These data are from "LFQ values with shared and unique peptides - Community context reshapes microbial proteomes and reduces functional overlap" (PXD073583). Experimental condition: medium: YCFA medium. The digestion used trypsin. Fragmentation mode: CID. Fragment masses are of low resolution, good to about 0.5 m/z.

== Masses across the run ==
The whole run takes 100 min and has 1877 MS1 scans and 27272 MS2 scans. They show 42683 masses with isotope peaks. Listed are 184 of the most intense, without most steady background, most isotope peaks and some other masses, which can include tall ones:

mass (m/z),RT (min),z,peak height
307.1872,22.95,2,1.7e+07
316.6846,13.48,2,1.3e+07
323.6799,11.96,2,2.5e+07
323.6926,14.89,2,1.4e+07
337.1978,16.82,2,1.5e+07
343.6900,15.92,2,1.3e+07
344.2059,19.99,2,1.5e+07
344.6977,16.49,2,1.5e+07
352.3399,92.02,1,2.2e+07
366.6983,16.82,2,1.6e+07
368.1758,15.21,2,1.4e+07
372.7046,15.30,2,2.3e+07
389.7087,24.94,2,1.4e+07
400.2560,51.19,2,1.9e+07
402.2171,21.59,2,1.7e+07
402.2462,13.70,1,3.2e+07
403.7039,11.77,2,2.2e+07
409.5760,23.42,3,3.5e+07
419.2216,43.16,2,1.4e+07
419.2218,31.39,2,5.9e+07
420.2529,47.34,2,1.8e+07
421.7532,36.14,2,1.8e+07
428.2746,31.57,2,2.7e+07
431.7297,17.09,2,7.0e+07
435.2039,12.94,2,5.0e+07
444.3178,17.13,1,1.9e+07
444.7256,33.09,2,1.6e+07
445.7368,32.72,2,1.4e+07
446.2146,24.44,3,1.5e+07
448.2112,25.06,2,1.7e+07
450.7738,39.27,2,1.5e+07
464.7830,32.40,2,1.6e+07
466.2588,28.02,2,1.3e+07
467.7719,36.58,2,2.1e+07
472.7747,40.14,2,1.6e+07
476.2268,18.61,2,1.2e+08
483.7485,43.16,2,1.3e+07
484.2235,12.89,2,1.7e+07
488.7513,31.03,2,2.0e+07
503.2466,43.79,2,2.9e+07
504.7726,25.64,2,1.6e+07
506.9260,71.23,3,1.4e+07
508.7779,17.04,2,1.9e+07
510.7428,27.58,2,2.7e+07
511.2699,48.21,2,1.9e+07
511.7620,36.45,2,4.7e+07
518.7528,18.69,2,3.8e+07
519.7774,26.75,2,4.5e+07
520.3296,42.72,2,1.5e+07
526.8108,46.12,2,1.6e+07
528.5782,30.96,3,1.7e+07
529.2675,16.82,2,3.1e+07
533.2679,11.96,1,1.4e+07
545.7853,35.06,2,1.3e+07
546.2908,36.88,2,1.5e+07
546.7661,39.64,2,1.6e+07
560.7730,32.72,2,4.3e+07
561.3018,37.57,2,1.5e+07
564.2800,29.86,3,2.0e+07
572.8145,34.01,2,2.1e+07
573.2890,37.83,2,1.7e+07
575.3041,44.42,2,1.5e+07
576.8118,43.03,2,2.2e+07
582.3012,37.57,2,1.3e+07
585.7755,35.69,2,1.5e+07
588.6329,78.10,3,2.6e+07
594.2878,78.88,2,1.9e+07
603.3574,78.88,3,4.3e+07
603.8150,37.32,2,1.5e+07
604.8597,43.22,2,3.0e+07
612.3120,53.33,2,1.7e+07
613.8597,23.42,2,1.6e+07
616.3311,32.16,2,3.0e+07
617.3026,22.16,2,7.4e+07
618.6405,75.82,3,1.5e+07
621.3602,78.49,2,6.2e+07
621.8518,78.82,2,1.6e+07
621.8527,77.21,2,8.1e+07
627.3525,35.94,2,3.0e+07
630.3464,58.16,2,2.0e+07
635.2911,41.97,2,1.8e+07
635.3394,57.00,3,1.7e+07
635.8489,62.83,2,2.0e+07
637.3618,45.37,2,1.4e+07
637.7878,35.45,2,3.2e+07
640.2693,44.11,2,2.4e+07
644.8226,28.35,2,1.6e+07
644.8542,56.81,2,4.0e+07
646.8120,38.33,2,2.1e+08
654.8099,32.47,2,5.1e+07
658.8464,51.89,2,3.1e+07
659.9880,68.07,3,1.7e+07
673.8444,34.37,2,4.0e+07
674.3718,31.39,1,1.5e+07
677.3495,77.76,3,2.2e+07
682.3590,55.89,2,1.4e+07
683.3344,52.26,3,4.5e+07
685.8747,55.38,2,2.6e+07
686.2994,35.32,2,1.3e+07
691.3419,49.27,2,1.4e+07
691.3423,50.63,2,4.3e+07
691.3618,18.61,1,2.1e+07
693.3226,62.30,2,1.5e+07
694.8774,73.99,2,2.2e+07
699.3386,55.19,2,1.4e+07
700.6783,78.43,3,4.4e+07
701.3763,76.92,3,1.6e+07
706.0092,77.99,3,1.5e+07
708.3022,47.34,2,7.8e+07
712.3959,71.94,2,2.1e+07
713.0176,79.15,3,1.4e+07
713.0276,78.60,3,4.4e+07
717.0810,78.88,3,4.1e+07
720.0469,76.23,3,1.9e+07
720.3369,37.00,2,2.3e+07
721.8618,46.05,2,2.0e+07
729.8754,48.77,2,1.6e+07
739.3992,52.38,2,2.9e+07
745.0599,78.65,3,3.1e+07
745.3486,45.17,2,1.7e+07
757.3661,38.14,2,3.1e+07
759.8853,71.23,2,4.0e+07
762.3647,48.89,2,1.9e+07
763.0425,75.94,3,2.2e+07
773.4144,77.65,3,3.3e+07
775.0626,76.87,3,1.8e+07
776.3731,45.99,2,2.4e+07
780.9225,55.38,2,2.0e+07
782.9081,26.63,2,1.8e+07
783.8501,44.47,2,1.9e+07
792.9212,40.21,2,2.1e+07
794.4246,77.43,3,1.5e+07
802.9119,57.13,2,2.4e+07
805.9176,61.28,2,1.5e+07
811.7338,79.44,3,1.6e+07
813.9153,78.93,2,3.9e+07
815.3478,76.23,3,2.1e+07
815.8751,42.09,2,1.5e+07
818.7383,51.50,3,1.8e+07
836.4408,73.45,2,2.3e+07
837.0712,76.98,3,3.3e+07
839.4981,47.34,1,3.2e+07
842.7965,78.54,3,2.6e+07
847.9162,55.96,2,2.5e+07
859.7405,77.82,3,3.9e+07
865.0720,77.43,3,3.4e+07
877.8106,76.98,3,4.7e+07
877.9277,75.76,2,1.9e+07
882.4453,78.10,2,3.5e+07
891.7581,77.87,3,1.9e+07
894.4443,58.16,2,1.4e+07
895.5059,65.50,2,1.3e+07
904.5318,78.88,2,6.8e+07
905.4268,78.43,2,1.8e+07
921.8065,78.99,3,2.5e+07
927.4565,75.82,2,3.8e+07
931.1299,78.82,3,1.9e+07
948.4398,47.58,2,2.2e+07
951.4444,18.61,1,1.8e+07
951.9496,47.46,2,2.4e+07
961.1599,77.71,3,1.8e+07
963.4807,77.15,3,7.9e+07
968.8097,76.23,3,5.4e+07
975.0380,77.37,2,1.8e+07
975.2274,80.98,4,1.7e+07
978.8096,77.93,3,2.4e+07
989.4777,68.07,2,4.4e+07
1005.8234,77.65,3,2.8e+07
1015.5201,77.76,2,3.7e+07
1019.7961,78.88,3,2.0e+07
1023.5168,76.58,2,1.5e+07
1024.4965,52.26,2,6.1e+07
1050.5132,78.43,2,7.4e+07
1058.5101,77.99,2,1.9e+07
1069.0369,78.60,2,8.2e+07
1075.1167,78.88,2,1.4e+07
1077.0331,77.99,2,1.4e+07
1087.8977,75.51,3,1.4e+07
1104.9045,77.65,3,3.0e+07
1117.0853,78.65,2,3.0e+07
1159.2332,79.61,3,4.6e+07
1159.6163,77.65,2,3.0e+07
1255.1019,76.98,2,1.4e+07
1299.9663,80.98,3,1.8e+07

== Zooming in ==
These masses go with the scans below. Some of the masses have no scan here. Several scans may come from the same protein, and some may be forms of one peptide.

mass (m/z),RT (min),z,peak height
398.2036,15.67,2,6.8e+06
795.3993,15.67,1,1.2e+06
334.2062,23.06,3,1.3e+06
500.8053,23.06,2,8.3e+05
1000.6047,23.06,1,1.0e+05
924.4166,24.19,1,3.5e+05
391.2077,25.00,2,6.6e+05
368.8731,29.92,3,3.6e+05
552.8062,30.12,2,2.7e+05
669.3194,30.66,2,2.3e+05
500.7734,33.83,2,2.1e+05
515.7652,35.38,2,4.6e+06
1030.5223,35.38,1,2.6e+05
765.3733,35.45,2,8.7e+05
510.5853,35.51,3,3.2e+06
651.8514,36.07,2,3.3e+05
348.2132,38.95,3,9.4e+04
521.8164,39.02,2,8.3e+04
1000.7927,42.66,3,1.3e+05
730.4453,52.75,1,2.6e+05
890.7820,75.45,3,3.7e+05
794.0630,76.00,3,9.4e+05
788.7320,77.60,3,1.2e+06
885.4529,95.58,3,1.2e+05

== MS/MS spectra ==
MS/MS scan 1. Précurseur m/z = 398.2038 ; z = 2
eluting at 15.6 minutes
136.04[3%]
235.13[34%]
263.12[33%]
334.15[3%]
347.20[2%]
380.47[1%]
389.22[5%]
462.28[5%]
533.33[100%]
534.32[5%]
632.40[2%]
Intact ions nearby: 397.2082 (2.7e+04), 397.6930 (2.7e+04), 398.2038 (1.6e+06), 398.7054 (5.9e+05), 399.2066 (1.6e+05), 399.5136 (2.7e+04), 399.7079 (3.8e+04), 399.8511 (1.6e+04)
What each peak is:
y_3 +TAR	347.20
y_4 +D	462.28
y_5 +A	533.33
y_6 +V	632.40
b_2 +YV	263.12
b_3 +A	334.15
a_2	235.13
precursor-H2O++	389.22
y_5 13C	534.32
Call: YVADTAR (99%)

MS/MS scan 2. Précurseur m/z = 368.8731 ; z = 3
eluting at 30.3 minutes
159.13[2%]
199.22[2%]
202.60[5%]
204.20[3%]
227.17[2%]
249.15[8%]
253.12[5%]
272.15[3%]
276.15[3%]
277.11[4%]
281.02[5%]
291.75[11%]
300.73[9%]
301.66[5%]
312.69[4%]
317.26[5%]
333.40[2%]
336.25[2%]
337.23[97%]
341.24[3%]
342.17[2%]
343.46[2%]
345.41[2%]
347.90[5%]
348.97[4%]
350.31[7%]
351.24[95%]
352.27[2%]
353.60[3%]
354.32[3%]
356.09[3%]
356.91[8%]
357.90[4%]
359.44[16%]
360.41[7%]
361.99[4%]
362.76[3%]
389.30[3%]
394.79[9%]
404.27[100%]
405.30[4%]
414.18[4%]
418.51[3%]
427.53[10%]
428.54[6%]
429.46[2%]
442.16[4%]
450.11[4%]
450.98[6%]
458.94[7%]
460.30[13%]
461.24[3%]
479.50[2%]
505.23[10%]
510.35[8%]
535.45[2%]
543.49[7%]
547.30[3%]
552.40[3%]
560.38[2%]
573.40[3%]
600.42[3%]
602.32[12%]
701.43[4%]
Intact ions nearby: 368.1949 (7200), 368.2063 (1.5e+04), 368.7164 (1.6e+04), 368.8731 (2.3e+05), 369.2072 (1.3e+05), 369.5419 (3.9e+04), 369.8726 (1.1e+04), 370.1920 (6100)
What each peak is:
y_2 +GK	204.20
y_3 +I	317.26
y_4 +S	404.27
y_6 +PV	600.42
y_6++	300.73
b_5	505.23
b_6 +P	602.32
b_7 +V	701.43
b_7++	351.24
b_8++ +S	394.79
y_6-H2O++	291.75
y_4 13C	405.30
Call: GFKGDPVSIGK (99%)

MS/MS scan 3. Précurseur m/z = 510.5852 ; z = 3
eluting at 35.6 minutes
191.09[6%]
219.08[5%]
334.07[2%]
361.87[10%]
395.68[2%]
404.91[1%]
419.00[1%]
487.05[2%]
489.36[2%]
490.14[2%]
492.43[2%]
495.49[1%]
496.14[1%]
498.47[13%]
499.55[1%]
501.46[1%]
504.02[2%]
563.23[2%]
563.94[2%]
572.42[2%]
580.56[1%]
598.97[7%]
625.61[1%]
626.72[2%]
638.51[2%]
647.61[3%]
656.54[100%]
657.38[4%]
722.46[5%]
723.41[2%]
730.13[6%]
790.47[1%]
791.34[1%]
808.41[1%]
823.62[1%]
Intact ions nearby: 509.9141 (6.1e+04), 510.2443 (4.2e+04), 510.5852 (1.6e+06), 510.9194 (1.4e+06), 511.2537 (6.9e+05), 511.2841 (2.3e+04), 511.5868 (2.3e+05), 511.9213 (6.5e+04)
What each peak is:
y_6	722.46
y_6++	361.87
y_10++	563.23
y_11++ +A	598.97
y_12++ +D	656.54
y_13++ +F	730.13
b_2 +AF	219.08
b_3 +D	334.07
b_8-H2O++	395.68
y_6 13C	723.41
Call: AFDANSTTPIMHPK (99%)

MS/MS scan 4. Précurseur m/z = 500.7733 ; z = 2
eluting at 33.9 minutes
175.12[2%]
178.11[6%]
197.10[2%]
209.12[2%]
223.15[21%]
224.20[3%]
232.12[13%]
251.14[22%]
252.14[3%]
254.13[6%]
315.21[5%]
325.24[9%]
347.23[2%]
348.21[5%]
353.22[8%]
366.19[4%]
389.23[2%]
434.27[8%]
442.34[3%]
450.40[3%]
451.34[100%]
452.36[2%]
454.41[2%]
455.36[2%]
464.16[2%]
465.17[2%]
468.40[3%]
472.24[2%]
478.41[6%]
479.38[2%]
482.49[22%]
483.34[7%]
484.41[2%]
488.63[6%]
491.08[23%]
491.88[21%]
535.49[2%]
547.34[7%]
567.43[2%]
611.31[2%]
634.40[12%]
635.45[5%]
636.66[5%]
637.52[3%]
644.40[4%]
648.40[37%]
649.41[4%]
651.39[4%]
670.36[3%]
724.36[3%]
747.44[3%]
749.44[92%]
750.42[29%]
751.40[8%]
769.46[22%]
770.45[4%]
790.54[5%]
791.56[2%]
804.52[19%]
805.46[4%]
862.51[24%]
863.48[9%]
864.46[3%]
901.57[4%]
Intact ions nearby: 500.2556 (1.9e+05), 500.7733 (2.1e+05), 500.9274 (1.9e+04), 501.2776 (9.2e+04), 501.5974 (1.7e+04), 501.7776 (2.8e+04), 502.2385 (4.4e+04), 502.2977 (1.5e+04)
What each peak is:
y_1 +R	175.12
y_2 +G	232.12
y_3 +D	347.23
y_4 +S	434.27
y_5 +L	547.34
y_6 +T	648.40
y_7 +V	747.44
y_8 +G	804.52
y_9 +P	901.57
y_9++	451.34
b_2 +VP	197.10
b_3 +G	254.13
b_4 +V	353.22
b_5 +T	454.41
b_6 +L	567.43
b_8 +SD	769.46
a_4	325.24
y_6 13C	649.41
b_8 13C	770.45
y_8 13C	805.46
Call: VPGVTLSDGR (99%)

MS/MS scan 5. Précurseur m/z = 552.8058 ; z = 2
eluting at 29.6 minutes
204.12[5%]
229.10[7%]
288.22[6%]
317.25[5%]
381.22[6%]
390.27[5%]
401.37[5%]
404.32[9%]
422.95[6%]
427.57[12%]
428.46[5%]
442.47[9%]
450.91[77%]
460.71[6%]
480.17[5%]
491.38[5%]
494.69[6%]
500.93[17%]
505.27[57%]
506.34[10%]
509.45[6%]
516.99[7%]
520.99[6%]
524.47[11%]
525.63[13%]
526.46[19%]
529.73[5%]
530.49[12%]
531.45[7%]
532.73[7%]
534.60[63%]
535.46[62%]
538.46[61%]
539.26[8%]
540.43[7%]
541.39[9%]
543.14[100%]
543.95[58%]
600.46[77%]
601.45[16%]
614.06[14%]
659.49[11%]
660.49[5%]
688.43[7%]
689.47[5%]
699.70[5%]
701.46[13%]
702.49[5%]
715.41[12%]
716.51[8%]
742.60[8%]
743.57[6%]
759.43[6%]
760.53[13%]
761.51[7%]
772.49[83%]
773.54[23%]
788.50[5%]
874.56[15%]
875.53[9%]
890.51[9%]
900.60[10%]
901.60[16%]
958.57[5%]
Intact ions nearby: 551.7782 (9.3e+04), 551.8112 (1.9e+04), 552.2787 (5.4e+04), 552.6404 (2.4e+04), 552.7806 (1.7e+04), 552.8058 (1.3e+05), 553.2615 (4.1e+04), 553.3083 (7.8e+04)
Same neutral mass as scan 2, in a different charge state. Shared peaks include scan 2's b_5, b_7, y_2, y_3, y_4 and y_6.
What each peak is:
y_2 +GK	204.12
y_3 +I	317.25
y_4 +S	404.32
y_6 +PV	600.46
y_7 +D	715.41
y_8 +G	772.49
y_9 +K	900.60
y_9++	450.91
y_10++ +F	524.47
b_4	390.27
b_5 +D	505.27
b_7 +PV	701.46
b_8 +S	788.50
b_9 +I	901.60
b_10 +G	958.57
b_5 13C	506.34
y_6 13C	601.45
b_7 13C	702.49
y_8 13C	773.54
Call: GFKGDPVSIGK (99%)

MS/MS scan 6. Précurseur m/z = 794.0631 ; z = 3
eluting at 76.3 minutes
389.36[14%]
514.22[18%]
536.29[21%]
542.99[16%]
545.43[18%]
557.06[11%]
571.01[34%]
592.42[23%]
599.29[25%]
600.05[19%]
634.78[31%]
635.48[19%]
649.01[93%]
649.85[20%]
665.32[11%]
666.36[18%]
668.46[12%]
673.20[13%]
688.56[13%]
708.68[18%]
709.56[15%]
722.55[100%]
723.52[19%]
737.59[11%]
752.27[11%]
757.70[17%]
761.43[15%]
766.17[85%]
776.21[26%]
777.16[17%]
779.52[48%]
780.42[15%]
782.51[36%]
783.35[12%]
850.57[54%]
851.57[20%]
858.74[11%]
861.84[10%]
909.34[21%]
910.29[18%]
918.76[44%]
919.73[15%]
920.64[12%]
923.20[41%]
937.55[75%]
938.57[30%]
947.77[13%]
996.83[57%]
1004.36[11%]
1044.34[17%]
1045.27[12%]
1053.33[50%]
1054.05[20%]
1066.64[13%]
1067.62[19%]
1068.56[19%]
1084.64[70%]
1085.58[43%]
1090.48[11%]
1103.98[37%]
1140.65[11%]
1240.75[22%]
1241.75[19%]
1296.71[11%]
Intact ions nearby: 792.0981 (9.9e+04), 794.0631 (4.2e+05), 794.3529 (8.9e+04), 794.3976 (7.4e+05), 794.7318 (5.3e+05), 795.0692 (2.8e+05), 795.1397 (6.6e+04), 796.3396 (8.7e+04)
What each peak is:
y_3 +LTR	389.36
y_4 +F	536.29
y_5 +E	665.32
y_6 +N	779.52
y_7 +A	850.57
y_8 +S	937.55
y_9 +F	1084.64
y_9++	542.99
y_10++ +V	592.42
y_11 +G	1240.75
y_17++	918.76
b_4	545.43
b_10	1140.65
b_10++	571.01
b_11++ +G	599.29
b_12 +V	1296.71
b_12++	649.01
b_13++ +F	722.55
b_14++ +S	766.17
b_16++ +AN	858.74
b_17++ +E	923.20
b_18++ +F	996.83
b_19++ +L	1053.33
b_20++ +T	1103.98
y_9-H2O	1066.64
y_9-NH3	1067.62
y_6 13C	780.42
y_7 13C	851.57
y_8 13C	938.57
y_9 13C	1085.58
y_11 13C	1241.75
Call: FM(ox)HIPGEQALGVFSANEFLTR (99%)

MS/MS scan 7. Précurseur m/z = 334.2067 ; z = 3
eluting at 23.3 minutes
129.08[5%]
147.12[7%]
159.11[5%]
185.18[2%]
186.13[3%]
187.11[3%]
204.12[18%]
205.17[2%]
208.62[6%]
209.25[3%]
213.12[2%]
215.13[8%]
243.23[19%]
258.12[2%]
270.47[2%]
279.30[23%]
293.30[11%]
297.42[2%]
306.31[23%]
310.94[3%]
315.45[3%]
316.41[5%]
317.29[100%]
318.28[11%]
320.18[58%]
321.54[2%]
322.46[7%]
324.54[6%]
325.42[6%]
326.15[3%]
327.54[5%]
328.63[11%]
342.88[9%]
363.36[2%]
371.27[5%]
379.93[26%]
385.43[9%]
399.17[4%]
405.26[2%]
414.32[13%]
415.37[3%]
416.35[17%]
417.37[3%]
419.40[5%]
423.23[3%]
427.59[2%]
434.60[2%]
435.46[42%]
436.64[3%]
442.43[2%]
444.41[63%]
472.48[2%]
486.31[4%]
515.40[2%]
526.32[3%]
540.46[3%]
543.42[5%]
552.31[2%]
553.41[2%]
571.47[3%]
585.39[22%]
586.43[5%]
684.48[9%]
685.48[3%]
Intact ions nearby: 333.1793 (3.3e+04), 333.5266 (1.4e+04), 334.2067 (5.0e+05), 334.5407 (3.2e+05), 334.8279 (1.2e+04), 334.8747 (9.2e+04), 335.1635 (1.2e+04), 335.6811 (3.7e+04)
What each peak is:
y_1 +K	147.12
y_2 +G	204.12
y_3 +I	317.29
y_4 +V	416.35
y_5 +V	515.40
y_7++ +KD	379.93
y_8++ +E	444.41
b_2 +IE	243.23
b_3 +K	371.27
b_4 +D	486.31
b_5 +V	585.39
b_5++	293.30
b_6 +V	684.48
b_6++	342.88
y_2-NH3	187.11
y_8-H2O++	435.46
a_2	215.13
precursor-H2O+++	328.63
y_4 13C	417.37
b_5 13C	586.43
b_6 13C	685.48
Call: IEKDVVIGK (99%)

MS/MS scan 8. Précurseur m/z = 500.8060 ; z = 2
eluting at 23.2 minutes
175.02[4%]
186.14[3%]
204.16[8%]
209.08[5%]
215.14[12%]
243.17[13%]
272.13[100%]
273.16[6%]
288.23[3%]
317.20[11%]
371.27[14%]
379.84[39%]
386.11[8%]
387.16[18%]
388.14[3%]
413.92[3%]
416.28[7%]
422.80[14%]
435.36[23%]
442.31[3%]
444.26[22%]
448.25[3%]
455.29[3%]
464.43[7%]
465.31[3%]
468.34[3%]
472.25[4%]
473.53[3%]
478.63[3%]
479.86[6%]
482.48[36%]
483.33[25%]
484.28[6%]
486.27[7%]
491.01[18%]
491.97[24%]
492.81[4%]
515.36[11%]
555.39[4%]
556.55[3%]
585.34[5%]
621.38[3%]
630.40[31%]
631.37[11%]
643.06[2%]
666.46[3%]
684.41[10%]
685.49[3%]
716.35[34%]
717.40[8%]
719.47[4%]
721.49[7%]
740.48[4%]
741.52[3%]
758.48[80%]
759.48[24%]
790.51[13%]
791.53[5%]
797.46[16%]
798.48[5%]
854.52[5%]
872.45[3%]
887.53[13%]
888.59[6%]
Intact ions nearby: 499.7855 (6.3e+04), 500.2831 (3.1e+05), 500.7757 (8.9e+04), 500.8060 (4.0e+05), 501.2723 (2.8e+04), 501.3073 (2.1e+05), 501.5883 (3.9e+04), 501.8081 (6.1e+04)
Same neutral mass as scan 7, at another charge and at about the same time. Shared peaks include scan 7's b_5, b_6, y_2, y_3, y_4, y_5, y_7++ and y_8++.
What each peak is:
y_2 +GK	204.16
y_3 +I	317.20
y_4 +V	416.28
y_5 +V	515.36
y_6 +D	630.40
y_7 +K	758.48
y_7++	379.84
y_8 +E	887.53
y_8++	444.26
b_2 +IE	243.17
b_3 +K	371.27
b_4 +D	486.27
b_5 +V	585.34
b_6 +V	684.41
b_7 +I	797.46
b_8 +G	854.52
y_2-H2O	186.14
y_7-H2O	740.48
y_8-H2O++	435.36
b_4-H2O	468.34
b_6-H2O	666.46
a_2	215.14
precursor-H2O++	491.97
y_6 13C	631.37
b_6 13C	685.49
y_7 13C	759.48
b_7 13C	798.48
y_8 13C	888.59
Call: IEKDVVIGK (99%)

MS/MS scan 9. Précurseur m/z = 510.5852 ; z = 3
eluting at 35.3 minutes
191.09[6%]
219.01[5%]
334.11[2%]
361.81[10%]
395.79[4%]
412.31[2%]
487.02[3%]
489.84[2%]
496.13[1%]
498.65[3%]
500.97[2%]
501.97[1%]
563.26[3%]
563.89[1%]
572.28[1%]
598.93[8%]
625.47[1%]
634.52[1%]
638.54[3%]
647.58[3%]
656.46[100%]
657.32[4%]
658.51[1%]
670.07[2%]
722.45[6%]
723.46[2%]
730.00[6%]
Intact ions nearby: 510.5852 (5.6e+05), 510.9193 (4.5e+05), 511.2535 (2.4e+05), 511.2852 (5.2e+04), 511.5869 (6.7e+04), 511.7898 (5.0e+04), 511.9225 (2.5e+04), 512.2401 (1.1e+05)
Same precursor as scan 3 and at about the same time. The peaks in common include that scan's b_2, y_6, y_6++, y_10++, y_11++, y_12++ and y_13++.
What each peak is:
y_6	722.45
y_6++	361.81
y_10++	563.26
y_11++ +A	598.93
y_12++ +D	656.46
y_13++ +F	730.00
y_13+++	487.02
b_2 +AF	219.01
b_8-H2O++	395.79
y_6 13C	723.46
Call: AFDANSTTPIMHPK (99%)

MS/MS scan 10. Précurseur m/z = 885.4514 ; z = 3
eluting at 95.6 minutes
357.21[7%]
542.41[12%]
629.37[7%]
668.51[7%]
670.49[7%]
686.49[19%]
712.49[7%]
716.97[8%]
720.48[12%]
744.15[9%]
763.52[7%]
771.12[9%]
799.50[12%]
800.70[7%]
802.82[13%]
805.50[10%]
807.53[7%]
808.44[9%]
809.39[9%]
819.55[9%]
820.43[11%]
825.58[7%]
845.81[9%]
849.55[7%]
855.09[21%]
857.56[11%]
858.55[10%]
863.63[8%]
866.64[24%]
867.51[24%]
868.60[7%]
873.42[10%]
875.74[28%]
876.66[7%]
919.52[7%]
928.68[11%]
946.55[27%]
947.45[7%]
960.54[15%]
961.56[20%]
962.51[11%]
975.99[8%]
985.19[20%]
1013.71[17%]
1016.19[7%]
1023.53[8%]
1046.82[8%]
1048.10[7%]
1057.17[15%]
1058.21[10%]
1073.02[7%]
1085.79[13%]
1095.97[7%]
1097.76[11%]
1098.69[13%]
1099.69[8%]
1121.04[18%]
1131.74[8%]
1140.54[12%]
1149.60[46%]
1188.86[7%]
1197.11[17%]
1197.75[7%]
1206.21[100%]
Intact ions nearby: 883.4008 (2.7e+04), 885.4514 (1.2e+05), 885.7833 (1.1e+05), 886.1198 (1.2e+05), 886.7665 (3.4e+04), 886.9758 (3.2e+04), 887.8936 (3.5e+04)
What each peak is:
y_3 +LPK	357.21
y_6 +GAG	542.41
y_7 +S	629.37
y_8 +G	686.49
y_9 +I	799.50
y_10 +F	946.55
b_13++	712.49
b_15++ +DA	805.50
b_16++ +V	855.09
b_17++ +F	928.68
b_18++ +I	985.19
b_19++ +G	1013.71
b_20++ +S	1057.17
b_21++ +G	1085.79
b_22++ +A	1121.04
b_23++ +G	1149.60
b_24++ +L	1206.21
y_8-H2O	668.51
y_12-H2O	1098.69
b_17-H2O++	919.52
b_20-H2O++	1048.10
b_23-H2O++	1140.54
b_24-H2O++	1197.11
y_10 13C	947.45
y_12-H2O 13C	1099.69
Call: SVTIDSLMKDEGFDAVFIGSGAGLPK (90%)

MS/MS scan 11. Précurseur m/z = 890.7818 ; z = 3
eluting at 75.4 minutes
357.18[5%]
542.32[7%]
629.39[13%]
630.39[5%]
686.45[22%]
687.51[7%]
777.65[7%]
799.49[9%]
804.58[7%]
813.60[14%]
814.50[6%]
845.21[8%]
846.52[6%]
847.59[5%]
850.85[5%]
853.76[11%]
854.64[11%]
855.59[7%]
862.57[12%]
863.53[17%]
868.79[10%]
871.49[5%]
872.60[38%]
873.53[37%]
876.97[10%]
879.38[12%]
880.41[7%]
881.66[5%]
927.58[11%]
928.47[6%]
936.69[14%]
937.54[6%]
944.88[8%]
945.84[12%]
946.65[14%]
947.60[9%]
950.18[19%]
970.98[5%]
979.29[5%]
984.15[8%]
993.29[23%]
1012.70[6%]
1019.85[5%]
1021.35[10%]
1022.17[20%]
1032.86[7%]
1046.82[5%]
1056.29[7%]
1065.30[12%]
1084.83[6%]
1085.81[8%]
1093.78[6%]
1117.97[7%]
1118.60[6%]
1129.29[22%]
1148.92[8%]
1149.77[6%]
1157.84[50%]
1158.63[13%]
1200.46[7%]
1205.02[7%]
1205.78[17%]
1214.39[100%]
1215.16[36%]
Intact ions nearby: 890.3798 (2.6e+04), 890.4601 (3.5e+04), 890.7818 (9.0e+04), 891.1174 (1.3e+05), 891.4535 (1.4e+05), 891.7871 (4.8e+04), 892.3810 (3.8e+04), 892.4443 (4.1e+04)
Against scan 10, the neutral mass is about 15.99 Da heavier. Shared peaks include that scan's y_3, y_6, y_7, y_8, y_9 and y_10. Shifted by that mass, divided by the ion's charge: that scan's b_15++ to 813.60, b_17++ to 936.69, b_18++ to 993.29, b_20++ to 1065.30, b_21++ to 1093.78.
What each peak is:
y_3 +LPK	357.18
y_6 +GAG	542.32
y_7 +S	629.39
y_8 +G	686.45
y_9 +I	799.49
y_10 +F	946.65
b_8	863.53
b_15++	813.60
b_17++ +VF	936.69
b_18++ +I	993.29
b_20++ +GS	1065.30
b_21++ +G	1093.78
b_22++ +A	1129.29
b_23++ +G	1157.84
b_24++ +L	1214.39
b_17-H2O++	927.58
b_18-H2O++	984.15
y_7 13C	630.39
y_8 13C	687.51
y_10 13C	947.60
Call: SVTIDSLM(ox)KDEGFDAVFIGSGAGLPK (90%)

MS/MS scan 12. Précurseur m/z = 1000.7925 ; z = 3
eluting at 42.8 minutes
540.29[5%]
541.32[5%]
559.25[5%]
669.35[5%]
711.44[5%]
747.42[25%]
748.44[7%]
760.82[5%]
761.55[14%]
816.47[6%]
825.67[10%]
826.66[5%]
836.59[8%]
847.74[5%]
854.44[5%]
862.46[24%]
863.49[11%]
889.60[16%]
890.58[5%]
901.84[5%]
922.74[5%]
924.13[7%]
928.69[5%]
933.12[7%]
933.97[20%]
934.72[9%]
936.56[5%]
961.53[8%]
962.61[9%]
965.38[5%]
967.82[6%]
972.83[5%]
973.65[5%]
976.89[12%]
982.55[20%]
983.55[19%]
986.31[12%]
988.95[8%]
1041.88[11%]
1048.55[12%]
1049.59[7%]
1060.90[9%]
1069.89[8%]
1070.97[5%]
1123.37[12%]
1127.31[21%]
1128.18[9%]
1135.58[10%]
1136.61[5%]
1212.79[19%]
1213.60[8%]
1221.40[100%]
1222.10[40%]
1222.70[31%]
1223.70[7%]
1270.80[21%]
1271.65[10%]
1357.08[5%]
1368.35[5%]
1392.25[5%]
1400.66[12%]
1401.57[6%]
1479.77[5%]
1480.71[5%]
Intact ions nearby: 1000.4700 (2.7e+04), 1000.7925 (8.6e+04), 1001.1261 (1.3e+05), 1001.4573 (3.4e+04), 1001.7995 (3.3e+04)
What each peak is: -
Call: not identified

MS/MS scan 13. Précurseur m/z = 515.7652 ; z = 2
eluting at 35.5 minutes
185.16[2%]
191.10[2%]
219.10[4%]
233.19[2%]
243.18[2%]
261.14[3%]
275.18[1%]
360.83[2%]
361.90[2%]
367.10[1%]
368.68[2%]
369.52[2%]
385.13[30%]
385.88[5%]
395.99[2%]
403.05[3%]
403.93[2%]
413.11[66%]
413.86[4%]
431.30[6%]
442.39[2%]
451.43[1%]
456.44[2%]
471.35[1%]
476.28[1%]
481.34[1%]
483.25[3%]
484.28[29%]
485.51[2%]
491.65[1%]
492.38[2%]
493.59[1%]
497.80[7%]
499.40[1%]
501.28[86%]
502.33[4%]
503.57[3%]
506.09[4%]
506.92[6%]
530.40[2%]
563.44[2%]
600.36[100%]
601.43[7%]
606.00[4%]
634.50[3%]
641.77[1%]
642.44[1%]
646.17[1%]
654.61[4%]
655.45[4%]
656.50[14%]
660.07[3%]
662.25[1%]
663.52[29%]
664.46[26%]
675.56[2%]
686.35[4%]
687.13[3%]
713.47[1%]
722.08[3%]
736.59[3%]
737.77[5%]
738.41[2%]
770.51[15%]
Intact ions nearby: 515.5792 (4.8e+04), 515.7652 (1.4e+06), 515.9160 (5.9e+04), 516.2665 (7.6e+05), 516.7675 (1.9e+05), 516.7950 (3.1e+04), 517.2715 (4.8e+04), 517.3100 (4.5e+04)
What each peak is:
y_5	501.28
y_6 +V	600.36
y_8 +GI	770.51
b_2 +EM	261.14
b_4 +GI	431.30
b_5 +V	530.40
y_5-H2O	483.25
y_5-NH3	484.28
b_2-H2O	243.18
b_4-H2O	413.11
a_2	233.19
y_6 13C	601.43
Call: EMGIVPEGAK (99%)

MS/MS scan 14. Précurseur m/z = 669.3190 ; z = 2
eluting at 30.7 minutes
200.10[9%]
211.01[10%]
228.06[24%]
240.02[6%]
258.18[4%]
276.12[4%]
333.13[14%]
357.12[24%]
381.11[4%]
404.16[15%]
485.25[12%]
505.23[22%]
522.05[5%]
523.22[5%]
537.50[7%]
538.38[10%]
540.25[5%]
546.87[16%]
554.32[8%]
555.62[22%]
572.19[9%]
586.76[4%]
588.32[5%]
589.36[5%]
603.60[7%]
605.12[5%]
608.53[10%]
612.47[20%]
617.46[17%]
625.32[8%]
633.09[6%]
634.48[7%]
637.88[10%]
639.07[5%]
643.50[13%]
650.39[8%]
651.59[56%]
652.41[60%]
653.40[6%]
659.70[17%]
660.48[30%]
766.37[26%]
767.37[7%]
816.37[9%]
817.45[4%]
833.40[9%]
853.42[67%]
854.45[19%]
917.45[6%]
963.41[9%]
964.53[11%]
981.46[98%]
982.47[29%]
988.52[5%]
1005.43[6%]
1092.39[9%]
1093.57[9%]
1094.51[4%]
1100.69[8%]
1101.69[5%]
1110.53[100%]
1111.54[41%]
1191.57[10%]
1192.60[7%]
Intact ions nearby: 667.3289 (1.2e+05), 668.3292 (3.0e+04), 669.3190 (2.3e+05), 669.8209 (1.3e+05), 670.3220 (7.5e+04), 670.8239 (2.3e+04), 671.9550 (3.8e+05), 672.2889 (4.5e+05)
What each peak is:
y_2 +EK	276.12
y_3 +G	333.13
y_4 +A	404.16
y_5 +T	505.23
y_6 +F	652.41
y_7 +N	766.37
y_8 +S	853.42
y_9 +Q	981.46
y_10 +E	1110.53
y_11++ +L	612.47
b_2 +NL	228.06
b_3 +E	357.12
b_4 +Q	485.25
b_5 +S	572.19
b_7 +NF	833.40
b_9 +TA	1005.43
b_11 +GE	1191.57
y_2-H2O	258.18
y_9-H2O	963.41
y_10-H2O	1092.39
y_10-NH3	1093.57
y_10-H2O++	546.87
b_2-NH3	211.01
b_5-H2O	554.32
b_7-NH3	816.37
b_8-NH3	917.45
b_9-NH3	988.52
a_2	200.10
precursor-H2O++	660.48
y_6 13C	653.40
y_7 13C	767.37
b_7-NH3 13C	817.45
y_8 13C	854.45
y_9 13C	982.47
y_10-NH3 13C	1094.51
y_10 13C	1111.54
b_11 13C	1192.60
Call: NLEQSNFTAGEK (99%)

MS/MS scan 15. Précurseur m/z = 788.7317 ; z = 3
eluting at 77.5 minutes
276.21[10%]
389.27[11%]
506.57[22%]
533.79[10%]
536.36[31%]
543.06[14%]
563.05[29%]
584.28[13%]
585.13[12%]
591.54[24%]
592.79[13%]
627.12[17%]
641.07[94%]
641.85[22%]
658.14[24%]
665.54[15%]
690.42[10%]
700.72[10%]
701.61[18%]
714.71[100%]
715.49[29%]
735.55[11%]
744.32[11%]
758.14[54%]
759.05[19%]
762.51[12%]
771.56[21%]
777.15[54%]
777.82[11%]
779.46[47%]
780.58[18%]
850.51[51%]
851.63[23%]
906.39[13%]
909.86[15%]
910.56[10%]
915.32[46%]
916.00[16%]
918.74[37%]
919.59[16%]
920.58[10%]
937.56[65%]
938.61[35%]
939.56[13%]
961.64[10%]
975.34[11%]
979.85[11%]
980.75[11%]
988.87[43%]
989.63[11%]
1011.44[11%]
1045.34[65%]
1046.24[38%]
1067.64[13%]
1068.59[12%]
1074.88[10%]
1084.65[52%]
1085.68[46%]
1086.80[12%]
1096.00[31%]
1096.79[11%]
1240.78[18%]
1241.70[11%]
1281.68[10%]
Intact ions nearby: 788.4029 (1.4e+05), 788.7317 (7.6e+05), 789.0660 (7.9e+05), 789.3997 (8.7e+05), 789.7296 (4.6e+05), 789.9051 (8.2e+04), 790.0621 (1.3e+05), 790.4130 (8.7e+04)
Relative to scan 6, the neutral mass is about 15.99 Da lighter. The peaks in common include scan 6's y_5, y_6, y_7, y_8, y_9, y_9++, y_11 and y_17++. Moved by the same mass, divided by the ion's charge: scan 6's b_10++ to 563.05, b_11++ to 591.54, b_12++ to 641.07, b_13++ to 714.71, b_14++ to 758.14.
What each peak is:
y_2 +TR	276.21
y_3 +L	389.27
y_4 +F	536.36
y_5 +E	665.54
y_6 +N	779.46
y_7 +A	850.51
y_8 +S	937.56
y_9 +F	1084.65
y_9++	543.06
y_11 +GV	1240.78
y_14++ +QAL	777.15
y_17++ +PGE	918.74
y_18++ +I	975.34
b_9	1011.44
b_9++	506.57
b_10++ +L	563.05
b_11++ +G	591.54
b_12++ +V	641.07
b_13++ +F	714.71
b_14++ +S	758.14
b_17++ +ANE	915.32
b_18++ +F	988.87
b_19++ +L	1045.34
b_20++ +T	1096.00
y_6 13C	780.58
y_7 13C	851.63
y_8 13C	938.61
y_11 13C	1241.70
Call: FMHIPGEQALGVFSANEFLTR (99%)

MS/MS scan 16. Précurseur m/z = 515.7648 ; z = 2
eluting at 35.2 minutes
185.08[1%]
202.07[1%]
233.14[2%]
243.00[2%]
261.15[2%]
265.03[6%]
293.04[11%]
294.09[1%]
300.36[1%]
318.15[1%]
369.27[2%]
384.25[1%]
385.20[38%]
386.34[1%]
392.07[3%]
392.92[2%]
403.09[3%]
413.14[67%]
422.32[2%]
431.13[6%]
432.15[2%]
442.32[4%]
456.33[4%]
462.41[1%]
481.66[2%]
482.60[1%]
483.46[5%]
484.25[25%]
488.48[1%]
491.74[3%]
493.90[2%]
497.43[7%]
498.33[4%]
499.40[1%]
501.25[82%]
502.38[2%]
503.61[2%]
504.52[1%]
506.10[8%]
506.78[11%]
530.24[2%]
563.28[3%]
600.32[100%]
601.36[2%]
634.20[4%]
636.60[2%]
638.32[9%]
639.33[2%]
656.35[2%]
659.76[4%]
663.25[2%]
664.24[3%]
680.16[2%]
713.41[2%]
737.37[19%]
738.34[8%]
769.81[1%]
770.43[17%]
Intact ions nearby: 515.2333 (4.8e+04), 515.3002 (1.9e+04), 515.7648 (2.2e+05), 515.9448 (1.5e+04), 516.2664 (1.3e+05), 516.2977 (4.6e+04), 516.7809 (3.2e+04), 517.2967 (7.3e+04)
The same precursor as scan 13 and at about the same time. Shared peaks include scan 13's b_2, b_4, b_5, y_5, y_6 and y_8.
What each peak is:
y_5	501.25
y_6 +V	600.32
y_8 +GI	770.43
b_2 +EM	261.15
b_4 +GI	431.13
b_5 +V	530.24
y_5-NH3	484.25
b_4-H2O	413.14
a_4	403.09
precursor-H2O++	506.78
b_4 13C	432.15
y_5 13C	502.38
y_6 13C	601.36
Call: EMGIVPEGAK (90%)

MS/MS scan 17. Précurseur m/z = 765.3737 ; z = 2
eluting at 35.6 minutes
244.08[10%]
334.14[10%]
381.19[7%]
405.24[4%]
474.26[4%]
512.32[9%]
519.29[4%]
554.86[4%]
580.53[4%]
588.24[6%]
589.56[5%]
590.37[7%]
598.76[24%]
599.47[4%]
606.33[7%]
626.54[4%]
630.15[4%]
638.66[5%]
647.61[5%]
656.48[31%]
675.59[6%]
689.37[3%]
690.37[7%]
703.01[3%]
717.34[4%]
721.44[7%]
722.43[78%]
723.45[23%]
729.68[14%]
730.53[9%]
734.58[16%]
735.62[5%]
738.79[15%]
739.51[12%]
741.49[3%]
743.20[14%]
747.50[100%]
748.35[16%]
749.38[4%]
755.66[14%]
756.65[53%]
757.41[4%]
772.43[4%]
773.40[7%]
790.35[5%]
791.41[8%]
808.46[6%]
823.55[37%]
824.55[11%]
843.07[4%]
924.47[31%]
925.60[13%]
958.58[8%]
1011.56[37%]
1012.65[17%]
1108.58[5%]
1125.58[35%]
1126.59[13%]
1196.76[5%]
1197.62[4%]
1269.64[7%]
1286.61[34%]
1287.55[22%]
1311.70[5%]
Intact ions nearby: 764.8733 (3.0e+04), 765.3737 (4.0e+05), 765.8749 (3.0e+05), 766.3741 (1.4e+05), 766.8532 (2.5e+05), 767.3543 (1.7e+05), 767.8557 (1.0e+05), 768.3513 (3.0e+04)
Same neutral mass as scan 3, in a different charge state and at about the same time. Recurring here: scan 3's b_3, y_6, y_11++ and y_12++.
What each peak is:
y_2 +PK	244.08
y_3 +H	381.19
y_4 +M	512.32
y_6 +PI	722.43
y_7 +T	823.55
y_8 +T	924.47
y_9 +S	1011.56
y_10 +N	1125.58
y_11 +A	1196.76
y_11++	598.76
y_12 +D	1311.70
y_12++	656.48
b_3 +AFD	334.14
b_4 +A	405.24
b_5 +N	519.29
b_6 +S	606.33
b_8 +TT	808.46
b_12	1286.61
y_10-NH3	1108.58
b_6-H2O	588.24
b_7-H2O	689.37
b_7-NH3	690.37
b_8-H2O	790.35
b_8-NH3	791.41
b_12-NH3	1269.64
precursor-H2O++	756.65
y_6 13C	723.45
y_7 13C	824.55
y_8 13C	925.60
y_9 13C	1012.65
y_10 13C	1126.59
y_11 13C	1197.62
b_12 13C	1287.55
Call: AFDANSTTPIMHPK (99%)

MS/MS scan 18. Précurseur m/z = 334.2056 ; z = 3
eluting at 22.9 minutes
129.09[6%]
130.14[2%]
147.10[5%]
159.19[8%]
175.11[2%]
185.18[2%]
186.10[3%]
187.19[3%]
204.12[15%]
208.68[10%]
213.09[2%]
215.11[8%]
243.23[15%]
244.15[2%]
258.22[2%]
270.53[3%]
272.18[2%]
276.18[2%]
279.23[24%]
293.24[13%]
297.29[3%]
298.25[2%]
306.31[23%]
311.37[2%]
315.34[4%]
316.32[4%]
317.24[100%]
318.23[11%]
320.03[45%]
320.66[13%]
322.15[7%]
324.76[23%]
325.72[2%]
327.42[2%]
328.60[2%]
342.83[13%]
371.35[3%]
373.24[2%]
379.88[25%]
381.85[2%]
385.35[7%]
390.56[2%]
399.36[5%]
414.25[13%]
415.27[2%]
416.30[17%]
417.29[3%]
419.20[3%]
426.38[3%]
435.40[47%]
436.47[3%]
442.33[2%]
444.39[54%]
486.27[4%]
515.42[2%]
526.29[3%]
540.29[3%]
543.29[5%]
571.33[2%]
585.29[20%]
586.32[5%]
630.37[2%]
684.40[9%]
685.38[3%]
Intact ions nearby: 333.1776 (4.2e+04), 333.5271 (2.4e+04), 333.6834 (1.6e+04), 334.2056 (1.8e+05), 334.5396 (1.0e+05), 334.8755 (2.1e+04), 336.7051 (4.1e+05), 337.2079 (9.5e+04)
The same neutral mass as scan 8, at another charge and at about the same time. Recurring here: that scan's b_6, y_2, y_3, y_4, y_5, y_6, y_7++ and y_8++.
What each peak is:
y_1 +K	147.10
y_2 +G	204.12
y_3 +I	317.24
y_4 +V	416.30
y_4++	208.68
y_5 +V	515.42
y_6 +D	630.37
y_7++ +K	379.88
y_8++ +E	444.39
b_2 +IE	243.23
b_4 +KD	486.27
b_5 +V	585.29
b_5++	293.24
b_6 +V	684.40
b_6++	342.83
y_1-H2O	129.09
y_8-H2O++	435.40
a_2	215.11
y_4 13C	417.29
b_5 13C	586.32
b_6 13C	685.38
Call: IEKDVVIGK (99%)

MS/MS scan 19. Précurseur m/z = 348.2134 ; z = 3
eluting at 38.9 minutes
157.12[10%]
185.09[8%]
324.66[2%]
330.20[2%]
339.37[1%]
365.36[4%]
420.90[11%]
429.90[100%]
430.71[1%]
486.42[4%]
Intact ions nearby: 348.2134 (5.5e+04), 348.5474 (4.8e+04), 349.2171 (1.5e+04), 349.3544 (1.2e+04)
What each peak is:
y_6++	365.36
y_7++ +E	429.90
y_8++ +I	486.42
b_2 +AI	185.09
y_7-H2O++	420.90
a_2 or y_1-H2O	157.12
Call: AIEVDVLKR (90%)

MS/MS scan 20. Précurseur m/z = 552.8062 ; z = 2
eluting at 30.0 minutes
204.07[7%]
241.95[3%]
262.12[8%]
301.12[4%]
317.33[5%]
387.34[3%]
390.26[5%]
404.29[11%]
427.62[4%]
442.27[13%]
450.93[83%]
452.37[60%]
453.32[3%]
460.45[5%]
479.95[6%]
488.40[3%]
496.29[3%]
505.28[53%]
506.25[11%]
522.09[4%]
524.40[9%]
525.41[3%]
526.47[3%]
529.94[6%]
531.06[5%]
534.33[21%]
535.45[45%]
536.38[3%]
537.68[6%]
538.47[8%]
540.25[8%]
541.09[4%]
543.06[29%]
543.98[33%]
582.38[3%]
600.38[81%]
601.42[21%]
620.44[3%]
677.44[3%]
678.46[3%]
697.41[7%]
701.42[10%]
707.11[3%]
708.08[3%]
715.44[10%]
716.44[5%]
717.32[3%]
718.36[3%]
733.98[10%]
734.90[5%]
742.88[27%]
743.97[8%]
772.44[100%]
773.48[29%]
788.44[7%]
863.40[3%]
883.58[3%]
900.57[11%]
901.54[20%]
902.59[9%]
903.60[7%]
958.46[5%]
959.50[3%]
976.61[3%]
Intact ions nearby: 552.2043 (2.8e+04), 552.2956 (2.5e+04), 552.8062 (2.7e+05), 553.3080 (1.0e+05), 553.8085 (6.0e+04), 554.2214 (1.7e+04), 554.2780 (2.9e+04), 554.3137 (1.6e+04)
Same neutral mass as scan 2, at another charge and at about the same time. The peaks in common include that scan's b_5, b_7, y_2, y_3, y_4 and y_6.
What each peak is:
y_2 +GK	204.07
y_3 +I	317.33
y_4 +S	404.29
y_6 +PV	600.38
y_7 +D	715.44
y_8 +G	772.44
y_9 +K	900.57
y_9++	450.93
y_10++ +F	524.40
b_4	390.26
b_5 +D	505.28
b_7 +PV	701.42
b_8 +S	788.44
b_9 +I	901.54
b_10 +G	958.46
y_6-H2O	582.38
y_7-H2O	697.41
precursor-H2O++	543.98
b_5 13C	506.25
y_6 13C	601.42
y_7 13C	716.44
y_8 13C	773.48
b_9 13C	902.59
b_10 13C	959.50
Call: GFKGDPVSIGK (99%)

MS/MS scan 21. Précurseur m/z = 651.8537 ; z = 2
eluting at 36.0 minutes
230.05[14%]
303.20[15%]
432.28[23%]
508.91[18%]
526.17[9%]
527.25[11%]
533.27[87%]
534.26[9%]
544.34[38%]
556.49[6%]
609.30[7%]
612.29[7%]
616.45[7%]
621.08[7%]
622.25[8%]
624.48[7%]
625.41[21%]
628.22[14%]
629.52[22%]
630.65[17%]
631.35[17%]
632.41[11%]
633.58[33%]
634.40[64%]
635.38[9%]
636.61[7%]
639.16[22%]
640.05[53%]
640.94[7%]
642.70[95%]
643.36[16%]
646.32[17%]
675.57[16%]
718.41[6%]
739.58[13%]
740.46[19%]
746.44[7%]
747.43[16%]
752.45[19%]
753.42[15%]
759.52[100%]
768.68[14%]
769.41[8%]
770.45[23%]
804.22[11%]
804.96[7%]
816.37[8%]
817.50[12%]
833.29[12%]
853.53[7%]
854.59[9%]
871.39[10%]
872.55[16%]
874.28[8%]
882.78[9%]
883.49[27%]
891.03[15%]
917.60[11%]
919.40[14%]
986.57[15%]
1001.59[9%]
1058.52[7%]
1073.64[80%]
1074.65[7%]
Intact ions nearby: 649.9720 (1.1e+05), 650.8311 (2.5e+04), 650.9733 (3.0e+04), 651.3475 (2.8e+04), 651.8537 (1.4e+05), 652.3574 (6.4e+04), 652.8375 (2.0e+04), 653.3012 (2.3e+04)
What each peak is:
y_2 +QR	303.20
y_3 +E	432.28
y_4 +T	533.27
y_5 +L	646.32
y_6 +L	759.52
y_7 +I	872.55
y_8 +N	986.57
y_9 +S	1073.64
b_2 +TQ	230.05
b_5 +SNI	544.34
b_7 +LL	770.45
b_8 +T	871.39
b_5-NH3	527.25
b_7-H2O	752.45
b_8-H2O	853.53
y_7-H2O or b_8-NH3	854.59
precursor-H2O++	642.70
y_4 13C	534.26
y_9 13C	1074.65
Call: TQSNILLTEQR (99%)

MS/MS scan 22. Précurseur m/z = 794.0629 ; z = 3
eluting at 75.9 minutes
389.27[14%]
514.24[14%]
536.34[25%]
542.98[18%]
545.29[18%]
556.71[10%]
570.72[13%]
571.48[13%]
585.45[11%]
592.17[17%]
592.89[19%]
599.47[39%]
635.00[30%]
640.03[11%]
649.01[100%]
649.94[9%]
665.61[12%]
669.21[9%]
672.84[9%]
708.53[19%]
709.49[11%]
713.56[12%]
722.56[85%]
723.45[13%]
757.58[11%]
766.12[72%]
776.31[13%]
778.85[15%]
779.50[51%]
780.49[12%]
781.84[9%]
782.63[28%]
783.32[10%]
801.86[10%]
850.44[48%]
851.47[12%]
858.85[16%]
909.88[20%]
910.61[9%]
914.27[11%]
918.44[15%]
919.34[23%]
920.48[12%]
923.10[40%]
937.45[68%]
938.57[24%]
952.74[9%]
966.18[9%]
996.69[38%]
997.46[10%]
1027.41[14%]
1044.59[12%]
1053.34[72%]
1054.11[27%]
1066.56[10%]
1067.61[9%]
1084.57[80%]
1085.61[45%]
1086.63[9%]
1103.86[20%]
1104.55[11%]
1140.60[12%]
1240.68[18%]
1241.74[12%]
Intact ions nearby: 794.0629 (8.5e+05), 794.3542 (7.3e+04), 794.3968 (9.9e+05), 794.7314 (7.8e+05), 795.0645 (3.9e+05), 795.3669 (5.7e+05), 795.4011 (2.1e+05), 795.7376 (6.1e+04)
The same precursor as scan 6 and at about the same time. Recurring here: that scan's y_4, y_6, y_7, y_8, y_9, y_9++, y_11 and y_17++.
What each peak is:
y_3 +LTR	389.27
y_4 +F	536.34
y_6 +NE	779.50
y_7 +A	850.44
y_8 +S	937.45
y_9 +F	1084.57
y_9++	542.98
y_11 +GV	1240.68
y_17++	918.44
b_4	545.29
b_9	1027.41
b_9++	514.24
b_10 +L	1140.60
b_10++	570.72
b_11++ +G	599.47
b_12++ +V	649.01
b_13++ +F	722.56
b_14++ +S	766.12
b_17++ +ANE	923.10
b_18++ +F	996.69
b_19++ +L	1053.34
b_20++ +T	1103.86
y_9-H2O	1066.56
b_12-H2O++	640.03
y_6 13C	780.49
y_7 13C	851.47
y_8 13C	938.57
y_9 13C	1085.61
y_11 13C	1241.74
Call: FM(ox)HIPGEQALGVFSANEFLTR (99%)

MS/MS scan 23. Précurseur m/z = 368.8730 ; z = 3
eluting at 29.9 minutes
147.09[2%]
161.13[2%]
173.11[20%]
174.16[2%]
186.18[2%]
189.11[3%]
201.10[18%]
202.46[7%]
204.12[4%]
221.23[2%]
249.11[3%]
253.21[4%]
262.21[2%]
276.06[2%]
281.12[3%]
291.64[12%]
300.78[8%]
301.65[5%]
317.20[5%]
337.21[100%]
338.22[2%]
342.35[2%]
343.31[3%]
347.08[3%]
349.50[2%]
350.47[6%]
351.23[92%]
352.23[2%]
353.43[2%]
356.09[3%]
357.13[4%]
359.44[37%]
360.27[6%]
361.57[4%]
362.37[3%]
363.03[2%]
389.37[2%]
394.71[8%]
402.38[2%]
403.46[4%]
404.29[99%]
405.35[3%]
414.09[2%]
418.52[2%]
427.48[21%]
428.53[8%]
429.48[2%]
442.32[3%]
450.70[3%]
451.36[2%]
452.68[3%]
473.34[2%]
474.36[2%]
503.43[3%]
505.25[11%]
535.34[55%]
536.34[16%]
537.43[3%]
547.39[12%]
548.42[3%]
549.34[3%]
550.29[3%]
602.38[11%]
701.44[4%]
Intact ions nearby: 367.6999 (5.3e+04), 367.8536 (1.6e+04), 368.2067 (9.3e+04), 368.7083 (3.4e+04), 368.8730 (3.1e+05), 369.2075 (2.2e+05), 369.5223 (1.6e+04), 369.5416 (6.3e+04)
Same neutral mass as scan 5, in a different charge state and at about the same time. The peaks in common include scan 5's b_5, b_7, y_2, y_3 and y_4.
What each peak is:
y_2 +GK	204.12
y_3 +I	317.20
y_4 +S	404.29
y_5 +V	503.43
y_6++ +P	300.78
b_5	505.25
b_5++	253.21
b_6 +P	602.38
b_7 +V	701.44
b_7++	351.23
b_8++ +S	394.71
y_6-H2O++	291.64
y_4 13C	405.35
Call: GFKGDPVSIGK (99%)

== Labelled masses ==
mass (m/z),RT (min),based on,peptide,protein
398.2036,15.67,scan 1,YVADTAR,Glutamate synthase (NADPH/NADH) small chain (A0A1M5PPK3)
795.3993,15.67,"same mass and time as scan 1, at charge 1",YVADTAR,Glutamate synthase (NADPH/NADH) small chain (A0A1M5PPK3)
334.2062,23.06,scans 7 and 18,IEKDVVIGK,Glutamate synthase (NADPH/NADH) small chain (A0A1M5PPK3)
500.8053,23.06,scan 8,IEKDVVIGK,Glutamate synthase (NADPH/NADH) small chain (A0A1M5PPK3)
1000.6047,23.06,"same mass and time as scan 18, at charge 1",IEKDVVIGK,Glutamate synthase (NADPH/NADH) small chain (A0A1M5PPK3)
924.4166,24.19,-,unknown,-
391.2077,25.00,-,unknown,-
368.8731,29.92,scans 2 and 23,GFKGDPVSIGK,Glutamate synthase (NADPH/NADH) small chain (A0A1M5PPK3)
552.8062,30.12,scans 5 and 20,GFKGDPVSIGK,Glutamate synthase (NADPH/NADH) small chain (A0A1M5PPK3)
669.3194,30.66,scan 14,NLEQSNFTAGEK,Swt1-like HEPN domain-containing protein (A0A1M5WZS4)
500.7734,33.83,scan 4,VPGVTLSDGR,Swt1-like HEPN domain-containing protein (A0A1M5WZS4)
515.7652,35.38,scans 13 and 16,EMGIVPEGAK,Glutamate synthase (NADPH/NADH) small chain (A0A1M5PPK3)
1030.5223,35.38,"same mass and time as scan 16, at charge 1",EMGIVPEGAK,Glutamate synthase (NADPH/NADH) small chain (A0A1M5PPK3)
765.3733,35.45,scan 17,AFDANSTTPIMHPK,Glutamate synthase (NADPH/NADH) small chain (A0A1M5PPK3)
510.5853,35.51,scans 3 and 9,AFDANSTTPIMHPK,Glutamate synthase (NADPH/NADH) small chain (A0A1M5PPK3)
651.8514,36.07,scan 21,TQSNILLTEQR,Swt1-like HEPN domain-containing protein (A0A1M5WZS4)
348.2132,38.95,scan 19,AIEVDVLKR,Glutamate synthase (NADPH/NADH) small chain (A0A1M5PPK3)
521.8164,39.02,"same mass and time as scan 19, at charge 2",AIEVDVLKR,Glutamate synthase (NADPH/NADH) small chain (A0A1M5PPK3)
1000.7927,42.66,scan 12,unknown,-
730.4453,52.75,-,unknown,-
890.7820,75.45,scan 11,SVTIDSLM(ox)KDEGFDAVFIGSGAGLPK,Glutamate synthase (NADPH/NADH) small chain (A0A1M5PPK3)
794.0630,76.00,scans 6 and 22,FM(ox)HIPGEQALGVFSANEFLTR,Glutamate synthase (NADPH/NADH) small chain (A0A1M5PPK3)
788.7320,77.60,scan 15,FMHIPGEQALGVFSANEFLTR,Glutamate synthase (NADPH/NADH) small chain (A0A1M5PPK3)
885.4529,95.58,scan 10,SVTIDSLMKDEGFDAVFIGSGAGLPK,Glutamate synthase (NADPH/NADH) small chain (A0A1M5PPK3)

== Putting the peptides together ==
- Scans 1, 2, 3, 5, 6, 7, 8, 9, 10, 11, 13, 15, 16, 17, 18, 19, 20, 22 and 23: 8 peptides of Glutamate synthase (NADPH/NADH) small chain (SAMN02745229_00054, A0A1M5PPK3, Butyrivibrio fibrisolvens). These scans cover residues 2-10, 108-118, 122-138, 210-265 and 271-284 of its 466 residues.
- Scans 4, 14 and 21: 3 peptides of Swt1-like HEPN domain-containing protein (SAMN02745229_01207, A0A1M5WZS4, Butyrivibrio fibrisolvens). These scans cover residues 174-185 and 277-297 of its 703 residues.